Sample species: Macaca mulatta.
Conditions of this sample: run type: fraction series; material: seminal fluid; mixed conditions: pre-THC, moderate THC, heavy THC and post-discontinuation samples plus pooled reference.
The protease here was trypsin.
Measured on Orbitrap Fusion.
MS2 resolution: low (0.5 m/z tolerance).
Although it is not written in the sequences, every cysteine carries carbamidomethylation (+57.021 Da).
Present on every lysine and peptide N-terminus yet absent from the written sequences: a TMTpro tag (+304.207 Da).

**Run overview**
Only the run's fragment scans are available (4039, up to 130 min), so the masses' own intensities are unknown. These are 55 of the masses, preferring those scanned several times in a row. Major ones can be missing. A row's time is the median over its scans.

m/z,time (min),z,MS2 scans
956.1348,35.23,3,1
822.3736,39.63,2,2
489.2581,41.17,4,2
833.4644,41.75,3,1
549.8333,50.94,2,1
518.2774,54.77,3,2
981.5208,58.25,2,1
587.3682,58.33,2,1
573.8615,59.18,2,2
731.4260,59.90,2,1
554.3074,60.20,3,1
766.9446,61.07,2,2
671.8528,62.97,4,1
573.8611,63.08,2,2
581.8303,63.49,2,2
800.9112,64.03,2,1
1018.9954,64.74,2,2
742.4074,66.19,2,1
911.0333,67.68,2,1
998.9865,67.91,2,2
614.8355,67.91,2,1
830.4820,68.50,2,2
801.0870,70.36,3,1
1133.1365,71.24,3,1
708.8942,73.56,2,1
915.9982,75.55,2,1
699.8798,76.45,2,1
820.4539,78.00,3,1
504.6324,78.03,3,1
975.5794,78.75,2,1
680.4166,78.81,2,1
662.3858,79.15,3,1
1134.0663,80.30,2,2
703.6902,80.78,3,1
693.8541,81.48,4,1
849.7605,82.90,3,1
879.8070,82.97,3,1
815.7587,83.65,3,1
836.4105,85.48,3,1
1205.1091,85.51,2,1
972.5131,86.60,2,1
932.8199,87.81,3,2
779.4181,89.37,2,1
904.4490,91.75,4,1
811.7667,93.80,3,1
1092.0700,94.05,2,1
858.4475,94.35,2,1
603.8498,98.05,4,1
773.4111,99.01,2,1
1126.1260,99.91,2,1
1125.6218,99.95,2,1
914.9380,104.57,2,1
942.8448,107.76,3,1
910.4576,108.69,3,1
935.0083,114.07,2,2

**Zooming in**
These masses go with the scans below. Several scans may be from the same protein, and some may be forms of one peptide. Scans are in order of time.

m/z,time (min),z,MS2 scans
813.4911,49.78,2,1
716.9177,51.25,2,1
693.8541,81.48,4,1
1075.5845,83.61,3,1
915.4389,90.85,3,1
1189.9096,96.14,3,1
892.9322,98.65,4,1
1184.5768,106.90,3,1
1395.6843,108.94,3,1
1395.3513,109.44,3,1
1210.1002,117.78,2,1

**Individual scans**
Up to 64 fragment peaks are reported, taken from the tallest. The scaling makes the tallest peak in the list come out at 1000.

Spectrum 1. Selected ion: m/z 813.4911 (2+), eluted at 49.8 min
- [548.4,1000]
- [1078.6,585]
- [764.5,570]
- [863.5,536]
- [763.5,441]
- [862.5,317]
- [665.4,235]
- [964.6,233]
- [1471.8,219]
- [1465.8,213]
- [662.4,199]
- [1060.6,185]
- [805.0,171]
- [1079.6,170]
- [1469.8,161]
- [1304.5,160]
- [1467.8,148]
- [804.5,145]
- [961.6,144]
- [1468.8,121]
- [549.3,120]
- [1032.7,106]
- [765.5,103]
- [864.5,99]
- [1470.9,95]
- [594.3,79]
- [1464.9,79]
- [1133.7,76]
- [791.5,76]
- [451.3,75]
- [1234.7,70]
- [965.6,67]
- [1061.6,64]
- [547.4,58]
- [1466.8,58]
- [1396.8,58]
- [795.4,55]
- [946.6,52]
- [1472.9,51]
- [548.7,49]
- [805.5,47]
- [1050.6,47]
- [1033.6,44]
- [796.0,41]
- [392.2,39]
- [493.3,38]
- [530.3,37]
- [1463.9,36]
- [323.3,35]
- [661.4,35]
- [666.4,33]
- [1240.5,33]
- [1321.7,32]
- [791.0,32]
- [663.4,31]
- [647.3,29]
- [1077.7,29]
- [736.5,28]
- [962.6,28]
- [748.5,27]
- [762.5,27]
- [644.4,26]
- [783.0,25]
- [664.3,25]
Explained peaks:
- y(1) +K, 451.3
- y(2) +P, 548.4
- y(3) +N, 662.4
- y(4) +T, 763.5
- y(5) +V, 862.5
- y(6) +V, 961.6
- y(7) +A, 1032.7
- y(8) +T, 1133.7
- y(9) +T, 1234.7
- b(1) +S, 392.2
- b(2) +T, 493.3
- b(3) +T, 594.3
- b(4) +A, 665.4
- b(5) +V, 764.5
- b(6) +V, 863.5
- b(7) +T, 964.6
- b(8) +N, 1078.6
- y(2)-H2O, 530.3
- y(3)-H2O, 644.4
- b(4)-H2O, 647.3
- b(7)-H2O, 946.6
- b(8)-H2O, 1060.6
- a(5), 736.5
- a(8), 1050.6
- parent-H2O++, 804.5
- y(3) isotope, 663.4
- b(4) isotope, 666.4
- b(5) isotope, 765.5
- b(6) isotope, 864.5
- y(6) isotope, 962.6
- b(7) isotope, 965.6
- y(7) isotope, 1033.6
- b(8) isotope, 1079.6
Sequence: STTAVVTNPK [99%]

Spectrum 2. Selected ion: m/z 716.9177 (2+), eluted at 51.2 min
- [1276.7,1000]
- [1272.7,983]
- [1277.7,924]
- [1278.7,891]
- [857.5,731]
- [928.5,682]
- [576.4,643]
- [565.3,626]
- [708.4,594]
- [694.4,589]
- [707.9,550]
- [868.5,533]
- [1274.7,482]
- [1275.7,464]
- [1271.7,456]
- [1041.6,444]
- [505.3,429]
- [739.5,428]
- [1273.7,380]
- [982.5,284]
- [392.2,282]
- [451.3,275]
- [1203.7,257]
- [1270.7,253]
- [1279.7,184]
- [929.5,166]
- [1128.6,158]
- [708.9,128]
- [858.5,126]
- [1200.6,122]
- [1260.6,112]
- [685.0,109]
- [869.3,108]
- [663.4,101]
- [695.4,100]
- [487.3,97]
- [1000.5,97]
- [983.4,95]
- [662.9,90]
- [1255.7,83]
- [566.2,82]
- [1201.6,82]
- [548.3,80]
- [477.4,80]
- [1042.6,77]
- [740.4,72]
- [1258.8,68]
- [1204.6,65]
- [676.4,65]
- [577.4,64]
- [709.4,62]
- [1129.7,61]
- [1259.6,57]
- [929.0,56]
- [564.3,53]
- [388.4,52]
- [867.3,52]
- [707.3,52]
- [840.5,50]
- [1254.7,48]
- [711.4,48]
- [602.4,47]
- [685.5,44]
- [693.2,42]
Explained peaks:
- y(1) +K, 451.3
- y(2) +N, 565.3
- y(3) +E, 694.4
- y(4) +Y, 857.5
- y(5) +A, 928.5
- y(6) +I, 1041.6
- b(1) +S, 392.2
- b(2) +I, 505.3
- b(3) +A, 576.4
- b(4) +Y, 739.5
- b(5) +E, 868.5
- b(6) +N, 982.5
- y(3)-H2O, 676.4
- b(2)-H2O, 487.3
- a(2), 477.4
- a(4), 711.4
- parent-H2O++, 708.4
- y(2) isotope, 566.2
- b(3) isotope, 577.4
- y(3) isotope, 695.4
- b(4) isotope, 740.4
- y(4) isotope, 858.5
- b(5) isotope, 869.3
- b(6) isotope, 983.4
- y(6) isotope, 1042.6
Sequence: SIAYENK [99%]

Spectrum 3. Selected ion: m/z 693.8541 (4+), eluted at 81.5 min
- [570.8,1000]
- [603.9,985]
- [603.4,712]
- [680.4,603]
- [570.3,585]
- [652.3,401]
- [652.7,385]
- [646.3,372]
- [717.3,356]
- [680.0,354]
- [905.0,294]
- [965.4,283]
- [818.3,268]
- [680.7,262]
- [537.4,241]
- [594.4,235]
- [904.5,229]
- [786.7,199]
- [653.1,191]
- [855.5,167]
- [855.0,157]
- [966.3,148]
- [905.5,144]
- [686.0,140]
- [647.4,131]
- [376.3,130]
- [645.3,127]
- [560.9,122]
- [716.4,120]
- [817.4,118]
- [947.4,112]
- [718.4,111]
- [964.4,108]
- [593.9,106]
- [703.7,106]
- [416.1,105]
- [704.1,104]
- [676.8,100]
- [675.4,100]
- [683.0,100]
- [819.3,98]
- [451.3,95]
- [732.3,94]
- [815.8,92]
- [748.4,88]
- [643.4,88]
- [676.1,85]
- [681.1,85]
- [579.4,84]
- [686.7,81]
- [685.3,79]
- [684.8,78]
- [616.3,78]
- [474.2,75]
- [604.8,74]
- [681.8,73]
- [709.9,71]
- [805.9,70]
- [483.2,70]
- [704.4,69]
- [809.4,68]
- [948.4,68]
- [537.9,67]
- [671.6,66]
Explained peaks:
- y(4), 416.1
- y(6) +N(deam)D, 646.3
- y(7) +A, 717.3
- y(8) +T, 818.3
- y(9) +F, 965.4
- y(9)++, 483.2
- b(4), 675.4
- b(13)++, 855.0
- b(13)+++, 570.3
- b(14)++ +V, 904.5
- b(14)+++, 603.4
- b(15)+++ +F, 652.3
- y(9)-H2O, 947.4
- y(6) isotope, 647.4
- y(7) isotope, 718.4
- y(8) isotope, 819.3
- y(9) isotope, 966.3
Sequence: SLGISPFHEHAEVVFTAN(deam)DSGPR [65%]

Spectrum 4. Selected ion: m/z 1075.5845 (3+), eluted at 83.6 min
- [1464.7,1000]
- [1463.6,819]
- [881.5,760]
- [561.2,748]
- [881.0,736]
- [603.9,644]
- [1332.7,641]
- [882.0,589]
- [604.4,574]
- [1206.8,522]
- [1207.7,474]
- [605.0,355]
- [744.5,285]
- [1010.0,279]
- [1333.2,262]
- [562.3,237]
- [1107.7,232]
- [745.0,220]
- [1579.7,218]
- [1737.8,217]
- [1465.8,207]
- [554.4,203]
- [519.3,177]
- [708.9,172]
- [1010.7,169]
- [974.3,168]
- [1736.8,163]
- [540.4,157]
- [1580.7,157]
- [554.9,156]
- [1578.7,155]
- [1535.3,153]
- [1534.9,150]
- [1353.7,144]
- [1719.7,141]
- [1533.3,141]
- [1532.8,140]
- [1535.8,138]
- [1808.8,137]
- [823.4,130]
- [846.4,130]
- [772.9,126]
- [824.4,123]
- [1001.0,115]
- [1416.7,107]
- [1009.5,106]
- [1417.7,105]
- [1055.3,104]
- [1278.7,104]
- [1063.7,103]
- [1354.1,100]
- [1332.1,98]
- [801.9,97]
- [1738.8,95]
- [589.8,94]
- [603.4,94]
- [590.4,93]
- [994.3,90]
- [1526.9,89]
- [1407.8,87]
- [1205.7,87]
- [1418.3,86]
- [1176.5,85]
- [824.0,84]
Explained peaks:
- y(5), 561.2
- y(8) +GLD, 846.4
- y(11) +TTQ, 1176.5
- y(14) +GET, 1463.6
- y(15) +D, 1578.7
- y(17) +GT, 1736.8
- y(20)++ +PLA, 1009.5
- y(24)++, 1353.7
- b(2) +VD, 519.3
- b(5) +KGV, 1107.7
- b(5)++, 554.4
- b(6) +V, 1206.8
- b(6)++, 603.9
- b(8)++ +PL, 708.9
- b(9)++ +A, 744.5
- b(10)++ +G, 772.9
- b(11)++ +T, 823.4
- b(12)++ +D, 881.5
- b(21)++, 1332.7
- y(17)-NH3, 1719.7
- b(10)-H2O, 1526.9
- y(9) or b(14)++, 974.3
- y(5) isotope, 562.3
- b(6) isotope, 1207.7
- y(17) isotope, 1737.8
Sequence: VDKGVVPLAGTDGETTTQGLDGLSER picked at isotope +1 [45%]; VDKGVVPLAGTDGETTTQ(deam)GLDGLSER [40%]
The extra dalton could be deamidation or an isotope peak.

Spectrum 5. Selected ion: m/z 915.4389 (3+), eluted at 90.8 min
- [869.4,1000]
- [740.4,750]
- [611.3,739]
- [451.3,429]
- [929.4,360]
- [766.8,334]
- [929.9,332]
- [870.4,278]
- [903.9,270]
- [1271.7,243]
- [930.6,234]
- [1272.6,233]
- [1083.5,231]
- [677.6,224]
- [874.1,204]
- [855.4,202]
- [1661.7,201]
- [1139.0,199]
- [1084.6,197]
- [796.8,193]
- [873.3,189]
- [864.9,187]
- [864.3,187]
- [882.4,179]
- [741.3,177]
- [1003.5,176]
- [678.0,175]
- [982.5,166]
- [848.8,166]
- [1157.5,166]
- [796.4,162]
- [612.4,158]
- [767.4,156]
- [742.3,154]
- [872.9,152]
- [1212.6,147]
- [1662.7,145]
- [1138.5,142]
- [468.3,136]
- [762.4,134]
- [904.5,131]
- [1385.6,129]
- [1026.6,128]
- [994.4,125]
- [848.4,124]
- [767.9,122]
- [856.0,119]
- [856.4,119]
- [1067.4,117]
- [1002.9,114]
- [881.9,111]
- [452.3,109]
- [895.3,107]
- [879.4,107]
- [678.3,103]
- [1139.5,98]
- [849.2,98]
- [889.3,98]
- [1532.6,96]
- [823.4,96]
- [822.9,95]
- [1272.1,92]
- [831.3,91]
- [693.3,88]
Explained peaks:
- y(1) +K, 451.3
- y(2) +C, 611.3
- y(3) +E, 740.4
- y(4) +E, 869.4
- y(5) +L, 982.5
- y(6) +T, 1083.5
- y(7) +E, 1212.6
- b(1) +Y, 468.3
- b(5), 855.4
- b(7) +GN, 1026.6
- b(8) +M, 1157.5
- b(9) +N, 1271.7
- b(10) +N, 1385.6
- b(10)++, 693.3
- b(11) +F, 1532.6
- b(11)++, 766.8
- b(12) +E, 1661.7
- b(12)++, 831.3
- b(13)++ +T, 881.9
- b(15)++ +LE, 1002.9
- b(16)++ +E, 1067.4
- b(13)-H2O++, 872.9
- b(14)-H2O++, 929.4
- y(1) isotope, 452.3
- y(2) isotope, 612.4
- y(3) isotope, 741.3
- y(4) isotope, 870.4
- y(6) isotope, 1084.6
- b(12) isotope, 1662.7
Sequence: YGGCLGNMNNFETLEECK [99%]

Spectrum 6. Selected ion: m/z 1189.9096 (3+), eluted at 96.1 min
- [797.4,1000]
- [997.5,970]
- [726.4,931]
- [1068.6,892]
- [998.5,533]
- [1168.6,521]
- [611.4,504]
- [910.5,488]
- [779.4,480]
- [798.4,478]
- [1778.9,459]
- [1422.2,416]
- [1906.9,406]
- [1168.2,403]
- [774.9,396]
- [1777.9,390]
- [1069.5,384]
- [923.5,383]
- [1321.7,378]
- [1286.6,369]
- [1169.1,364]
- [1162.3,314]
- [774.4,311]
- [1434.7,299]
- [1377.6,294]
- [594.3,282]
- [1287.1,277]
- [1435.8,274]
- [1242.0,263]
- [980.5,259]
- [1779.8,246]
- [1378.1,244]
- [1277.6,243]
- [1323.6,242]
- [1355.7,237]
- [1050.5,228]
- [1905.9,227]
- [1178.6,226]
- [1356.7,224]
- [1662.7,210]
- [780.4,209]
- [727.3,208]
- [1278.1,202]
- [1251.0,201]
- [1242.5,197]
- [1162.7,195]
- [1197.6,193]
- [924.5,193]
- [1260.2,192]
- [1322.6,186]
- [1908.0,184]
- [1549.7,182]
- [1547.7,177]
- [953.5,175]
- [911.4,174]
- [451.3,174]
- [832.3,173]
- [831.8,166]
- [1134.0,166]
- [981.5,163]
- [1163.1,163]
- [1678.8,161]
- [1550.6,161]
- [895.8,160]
Explained peaks:
- y(1) +K, 451.3
- y(2) +C, 611.4
- y(3) +D, 726.4
- y(4) +A, 797.4
- y(5) +L, 910.5
- y(6) +S, 997.5
- y(7) +A, 1068.6
- y(8) +E, 1197.6
- y(10) +GT, 1355.7
- y(12) +CM(ox), 1662.7
- y(12)++, 832.3
- y(13)++ +Q, 895.8
- y(21)++, 1323.6
- b(3) +AAF, 594.3
- b(5) +GQ, 779.4
- b(7) +GS, 923.5
- b(8) +G, 980.5
- b(11) +PIM, 1321.7
- b(12) +L, 1434.7
- b(13) +D, 1549.7
- b(14) +E, 1678.8
- b(15) +V, 1777.9
- b(16) +Q, 1905.9
- b(16)++, 953.5
- b(21)++, 1251.0
- y(7)-H2O, 1050.5
- b(21)-H2O++ or b(21)-NH3++, 1242.0
- b(24)-H2O++ or b(24)-NH3++, 1377.6
- y(3) isotope, 727.3
- y(4) isotope, 798.4
- y(5) isotope, 911.4
- b(7) isotope, 924.5
- b(8) isotope, 981.5
- y(6) isotope, 998.5
- y(7) isotope, 1069.5
- b(11) isotope, 1322.6
- y(10) isotope, 1356.7
- b(12) isotope, 1435.8
- b(13) isotope, 1550.6
- b(15) isotope, 1778.9
Sequence: AAFGQGSGPIMLDEVQCM(ox)GTEASLADCK [99%]

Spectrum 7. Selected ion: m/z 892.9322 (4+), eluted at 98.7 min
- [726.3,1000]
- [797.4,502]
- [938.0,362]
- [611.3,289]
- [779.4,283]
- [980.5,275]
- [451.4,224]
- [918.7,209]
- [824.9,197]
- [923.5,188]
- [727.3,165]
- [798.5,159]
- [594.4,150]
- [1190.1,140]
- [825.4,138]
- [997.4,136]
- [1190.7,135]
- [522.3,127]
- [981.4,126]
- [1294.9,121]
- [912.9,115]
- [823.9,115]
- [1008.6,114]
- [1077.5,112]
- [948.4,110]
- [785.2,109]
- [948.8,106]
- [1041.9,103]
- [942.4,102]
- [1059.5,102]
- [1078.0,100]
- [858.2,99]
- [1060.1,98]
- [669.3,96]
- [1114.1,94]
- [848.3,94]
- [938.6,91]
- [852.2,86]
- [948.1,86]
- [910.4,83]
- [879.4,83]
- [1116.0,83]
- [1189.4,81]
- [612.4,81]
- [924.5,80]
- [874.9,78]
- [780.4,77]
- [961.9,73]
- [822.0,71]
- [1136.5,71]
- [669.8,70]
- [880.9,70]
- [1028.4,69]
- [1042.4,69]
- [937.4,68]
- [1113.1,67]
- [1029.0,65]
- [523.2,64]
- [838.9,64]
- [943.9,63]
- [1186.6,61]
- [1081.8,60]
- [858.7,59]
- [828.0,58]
Explained peaks:
- y(1) +K, 451.4
- y(2) +C, 611.3
- y(3) +D, 726.3
- y(4) +A, 797.4
- y(5) +L, 910.4
- y(6) +S, 997.4
- y(12)++, 823.9
- y(14)++ +VQ, 937.4
- y(17)++ +LDE, 1116.0
- y(18)++ +M(ox), 1189.4
- y(20)++ +PI, 1294.9
- b(3) +AAF, 594.4
- b(7), 923.5
- b(8) +G, 980.5
- b(9) +P, 1077.5
- b(10) +I, 1190.7
- b(20)++, 1186.6
- b(14)-H2O++, 838.9
- b(5) or y(4)-H2O, 779.4
- y(16)++ or b(9)-H2O, 1059.5
- y(2) isotope, 612.4
- y(3) isotope, 727.3
- y(4) isotope, 798.5
- b(7) isotope, 924.5
- b(8) isotope, 981.4
Sequence: AAFGQGSGPIM(ox)LDEVQCMGTEASLADCK picked at isotope +1 [70%]; AAFGQGSGPIM(ox)LDEVQ(deam)CMGTEASLADCK [20%]; AAFGQ(deam)GSGPIM(ox)LDEVQCMGTEASLADCK [10%]
The extra dalton could be deamidation or an isotope peak.

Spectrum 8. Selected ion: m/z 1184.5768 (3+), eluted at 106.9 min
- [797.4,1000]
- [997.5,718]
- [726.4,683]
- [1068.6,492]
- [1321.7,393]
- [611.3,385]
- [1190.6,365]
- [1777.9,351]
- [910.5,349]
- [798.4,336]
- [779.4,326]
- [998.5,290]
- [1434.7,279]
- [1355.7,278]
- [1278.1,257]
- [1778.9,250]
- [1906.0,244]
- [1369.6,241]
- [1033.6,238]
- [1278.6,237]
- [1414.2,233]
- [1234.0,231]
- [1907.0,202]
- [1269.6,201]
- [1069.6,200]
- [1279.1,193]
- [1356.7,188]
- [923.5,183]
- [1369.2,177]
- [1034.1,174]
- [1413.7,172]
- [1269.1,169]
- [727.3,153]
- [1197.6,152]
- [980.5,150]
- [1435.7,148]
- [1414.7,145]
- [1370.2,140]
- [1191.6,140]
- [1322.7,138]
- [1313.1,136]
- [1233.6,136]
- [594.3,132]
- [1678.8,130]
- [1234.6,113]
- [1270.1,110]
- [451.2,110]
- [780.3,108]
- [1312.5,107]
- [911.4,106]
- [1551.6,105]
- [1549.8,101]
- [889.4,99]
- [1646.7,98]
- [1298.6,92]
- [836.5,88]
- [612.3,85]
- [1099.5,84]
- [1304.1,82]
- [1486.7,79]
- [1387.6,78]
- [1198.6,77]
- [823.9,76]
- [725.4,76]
Against scan 6, the neutral mass is about 16.00 Da lighter. The peaks in common include scan 6's y(2), y(3), y(4), y(5), y(6), y(7), y(8) and y(10). Moved by the same mass, divided by the ion's charge: scan 6's y(12) to 1646.7, y(12)++ to 823.9.
Explained peaks:
- y(1) +K, 451.2
- y(2) +C, 611.3
- y(3) +D, 726.4
- y(4) +A, 797.4
- y(5) +L, 910.5
- y(6) +S, 997.5
- y(7) +A, 1068.6
- y(8) +E, 1197.6
- y(9) +T, 1298.6
- y(10) +G, 1355.7
- y(11) +M, 1486.7
- y(12) +C, 1646.7
- y(12)++, 823.9
- y(23)++, 1387.6
- b(3) +AAF, 594.3
- b(5) +GQ, 779.4
- b(6) +G, 836.5
- b(7) +S, 923.5
- b(8) +G, 980.5
- b(10) +PI, 1190.6
- b(12) +ML, 1434.7
- b(13) +D, 1549.8
- b(14) +E, 1678.8
- b(15) +V, 1777.9
- b(15)++, 889.4
- b(16) +Q, 1906.0
- b(17)++ +C, 1033.6
- b(18)++ +M, 1099.5
- b(25)++, 1413.7
- b(27)++ +DC, 1551.6
- b(21)-H2O++, 1233.6
- b(22)-H2O++, 1269.1
- b(24)-H2O++, 1369.2
- b(11) or b(23)++, 1321.7
- y(2) isotope, 612.3
- y(3) isotope, 727.3
- b(5) isotope, 780.3
- y(4) isotope, 798.4
- y(5) isotope, 911.4
- y(6) isotope, 998.5
- y(7) isotope, 1069.6
- b(10) isotope, 1191.6
- y(8) isotope, 1198.6
- y(10) isotope, 1356.7
- b(12) isotope, 1435.7
- b(15) isotope, 1778.9
- b(16) isotope, 1907.0
Sequence: AAFGQGSGPIMLDEVQCMGTEASLADCK [99%]

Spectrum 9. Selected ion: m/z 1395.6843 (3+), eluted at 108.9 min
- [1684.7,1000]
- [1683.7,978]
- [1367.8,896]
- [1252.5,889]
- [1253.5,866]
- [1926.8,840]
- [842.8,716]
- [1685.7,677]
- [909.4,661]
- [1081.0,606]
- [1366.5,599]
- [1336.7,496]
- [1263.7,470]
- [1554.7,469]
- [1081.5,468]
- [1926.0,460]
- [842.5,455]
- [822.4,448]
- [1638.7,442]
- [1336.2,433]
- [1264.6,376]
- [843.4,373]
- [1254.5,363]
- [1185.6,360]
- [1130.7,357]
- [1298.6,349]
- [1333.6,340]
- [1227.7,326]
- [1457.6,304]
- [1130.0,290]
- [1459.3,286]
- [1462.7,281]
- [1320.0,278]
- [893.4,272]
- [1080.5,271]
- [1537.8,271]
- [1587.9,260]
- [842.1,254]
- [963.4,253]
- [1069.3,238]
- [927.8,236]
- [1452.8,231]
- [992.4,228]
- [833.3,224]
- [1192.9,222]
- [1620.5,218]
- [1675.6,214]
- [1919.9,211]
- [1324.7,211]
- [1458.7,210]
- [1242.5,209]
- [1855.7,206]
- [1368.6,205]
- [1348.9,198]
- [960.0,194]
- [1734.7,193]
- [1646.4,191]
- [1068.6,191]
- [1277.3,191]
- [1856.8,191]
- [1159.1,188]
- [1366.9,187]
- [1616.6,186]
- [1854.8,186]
Explained peaks:
- y(7), 893.4
- y(8) +V, 992.4
- y(10) +PY, 1252.5
- y(11) +N, 1366.5
- y(14) +PGY, 1683.7
- y(14)++, 842.5
- y(16) +GN, 1854.8
- y(16)++, 927.8
- y(17)++ +A, 963.4
- y(19)++ +LV, 1069.3
- y(28)++, 1554.7
- y(30)++ +PA, 1638.7
- b(5), 822.4
- b(6) +S, 909.4
- b(10), 1263.7
- b(16)++, 960.0
- b(18)++ +QL, 1081.0
- b(19)++ +V, 1130.0
- b(29)++, 1646.4
- b(28)-H2O++, 1587.9
- y(10) isotope, 1253.5
- b(10) isotope, 1264.6
- y(14) isotope, 1684.7
- y(16) isotope, 1855.7
Sequence: IADAFSPASVDNQLNAQLVAGNPGYNPYVECQDSVR picked at isotope +1 [75%]

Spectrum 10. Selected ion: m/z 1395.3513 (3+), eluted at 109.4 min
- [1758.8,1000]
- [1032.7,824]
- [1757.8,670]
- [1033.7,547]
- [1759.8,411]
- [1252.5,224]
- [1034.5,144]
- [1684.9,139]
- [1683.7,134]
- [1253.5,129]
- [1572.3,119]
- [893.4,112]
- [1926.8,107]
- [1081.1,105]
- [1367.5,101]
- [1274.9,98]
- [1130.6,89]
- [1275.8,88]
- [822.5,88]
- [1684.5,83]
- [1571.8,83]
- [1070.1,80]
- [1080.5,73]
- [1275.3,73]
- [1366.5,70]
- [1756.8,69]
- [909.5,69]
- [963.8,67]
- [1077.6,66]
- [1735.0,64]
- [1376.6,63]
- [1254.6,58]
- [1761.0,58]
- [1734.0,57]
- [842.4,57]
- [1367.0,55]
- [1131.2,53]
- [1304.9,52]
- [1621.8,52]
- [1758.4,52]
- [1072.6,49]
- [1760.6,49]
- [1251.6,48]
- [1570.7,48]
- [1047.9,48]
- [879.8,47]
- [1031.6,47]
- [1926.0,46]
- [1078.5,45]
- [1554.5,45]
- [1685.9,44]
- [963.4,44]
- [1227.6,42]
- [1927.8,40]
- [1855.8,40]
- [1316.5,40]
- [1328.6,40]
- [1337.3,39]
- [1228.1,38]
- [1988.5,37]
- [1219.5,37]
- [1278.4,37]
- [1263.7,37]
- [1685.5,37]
Explained peaks:
- y(7), 893.4
- y(10) +PYV, 1252.5
- y(11) +N, 1366.5
- y(14) +PGY, 1683.7
- y(14)++, 842.4
- y(17)++ +AGN, 963.4
- b(5), 822.5
- b(6) +S, 909.5
- b(8) +PA, 1077.6
- b(10) +SV, 1263.7
- b(14), 1734.0
- b(18)++, 1081.1
- b(8) isotope, 1078.5
- y(10) isotope, 1253.5
- b(14) isotope, 1735.0
Sequence: IADAFSPASVDNQLNAQLVAGNPGYNPYVECQDSVR [90%]

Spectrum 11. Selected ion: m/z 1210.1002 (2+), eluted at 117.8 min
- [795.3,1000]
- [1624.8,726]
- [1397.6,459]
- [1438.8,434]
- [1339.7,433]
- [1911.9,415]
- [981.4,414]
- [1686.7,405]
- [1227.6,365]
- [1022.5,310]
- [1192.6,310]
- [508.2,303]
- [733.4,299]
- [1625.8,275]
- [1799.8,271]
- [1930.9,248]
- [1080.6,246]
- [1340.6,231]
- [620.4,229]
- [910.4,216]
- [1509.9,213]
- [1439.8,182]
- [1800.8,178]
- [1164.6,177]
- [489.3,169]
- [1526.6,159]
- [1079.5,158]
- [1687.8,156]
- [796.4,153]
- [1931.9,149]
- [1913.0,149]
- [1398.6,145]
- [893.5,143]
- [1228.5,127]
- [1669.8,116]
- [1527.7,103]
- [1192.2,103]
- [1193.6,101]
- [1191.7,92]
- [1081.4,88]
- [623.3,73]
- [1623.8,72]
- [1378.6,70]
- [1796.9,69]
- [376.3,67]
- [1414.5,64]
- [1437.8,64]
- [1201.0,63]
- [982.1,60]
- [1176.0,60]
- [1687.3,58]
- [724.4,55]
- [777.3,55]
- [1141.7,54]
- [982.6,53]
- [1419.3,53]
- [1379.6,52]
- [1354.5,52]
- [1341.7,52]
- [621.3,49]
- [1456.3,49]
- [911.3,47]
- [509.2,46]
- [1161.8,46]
Explained peaks:
- y(4), 508.2
- y(5) +D, 623.3
- y(6) +T, 724.4
- y(7) +A, 795.3
- y(8) +D, 910.4
- y(9) +A, 981.4
- y(10) +V, 1080.6
- y(11) +F, 1227.6
- y(12) +L, 1340.6
- y(13) +G, 1397.6
- y(14) +E, 1526.6
- y(15) +C, 1686.7
- y(16) +L, 1799.8
- y(17) +M, 1930.9
- b(1) +A, 376.3
- b(2) +L, 489.3
- b(3) +M, 620.4
- b(4) +L, 733.4
- b(5) +C, 893.5
- b(7) +EG, 1079.5
- b(8) +L, 1192.6
- b(9) +F, 1339.7
- b(10) +V, 1438.8
- b(11) +A, 1509.9
- b(12) +D, 1624.8
- b(14) +AT, 1796.9
- b(15) +D, 1911.9
- y(7)-H2O, 777.3
- y(15)-NH3, 1669.8
- a(8), 1164.6
- b(6) or y(18)++, 1022.5
- parent-H2O++, 1201.0
- y(4) isotope, 509.2
- b(3) isotope, 621.3
- y(7) isotope, 796.4
- y(8) isotope, 911.3
- y(10) isotope, 1081.4
- b(8) isotope, 1193.6
- y(11) isotope, 1228.5
- y(12) isotope, 1341.7
- y(13) isotope, 1398.6
- b(10) isotope, 1439.8
- y(14) isotope, 1527.7
- b(12) isotope, 1625.8
- y(16) isotope, 1800.8
- b(15) isotope, 1913.0
- y(17) isotope, 1931.9
Sequence: ALMLCEGLFVADATDFEGR [99%]

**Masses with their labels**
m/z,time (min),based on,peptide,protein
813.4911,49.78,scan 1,STTAVVTNPK,TTR
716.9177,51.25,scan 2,SIAYENK,LGALS3BP
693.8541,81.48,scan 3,SLGISPFHEHAEVVFTAN(deam)DSGPR (uncertain),"TTR, if the peptide is right"
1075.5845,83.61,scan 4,VDKGVVPLAGTDGETTTQGLDGLSER picked at isotope +1 (only a guess),"ALDOA (or a close relative), if the peptide is right"
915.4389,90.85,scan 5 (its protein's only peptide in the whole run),YGGCLGNMNNFETLEECK,TFPI (rests on one peptide)
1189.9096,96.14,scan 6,AAFGQGSGPIMLDEVQCM(ox)GTEASLADCK,LGALS3BP
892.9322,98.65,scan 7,AAFGQGSGPIM(ox)LDEVQCMGTEASLADCK picked at isotope +1 (uncertain),LGALS3BP
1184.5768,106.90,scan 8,AAFGQGSGPIMLDEVQCMGTEASLADCK,LGALS3BP
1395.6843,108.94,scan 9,IADAFSPASVDNQLNAQLVAGNPGYNPYVECQDSVR picked at isotope +1 (uncertain),"Lipolysis-stimulated lipoprotein receptor (G7NM44), if the peptide is right"
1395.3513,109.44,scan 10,IADAFSPASVDNQLNAQLVAGNPGYNPYVECQDSVR,Lipolysis-stimulated lipoprotein receptor (G7NM44)
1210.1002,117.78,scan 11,ALMLCEGLFVADATDFEGR,LGALS3BP

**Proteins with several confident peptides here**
- Scans 2, 6, 7, 8 and 11: 3 peptides of Galectin-3-binding protein (LGALS3BP, A0A5F8ARF6). These scans cover residues 104-131 and 541-566 of its 611 residues.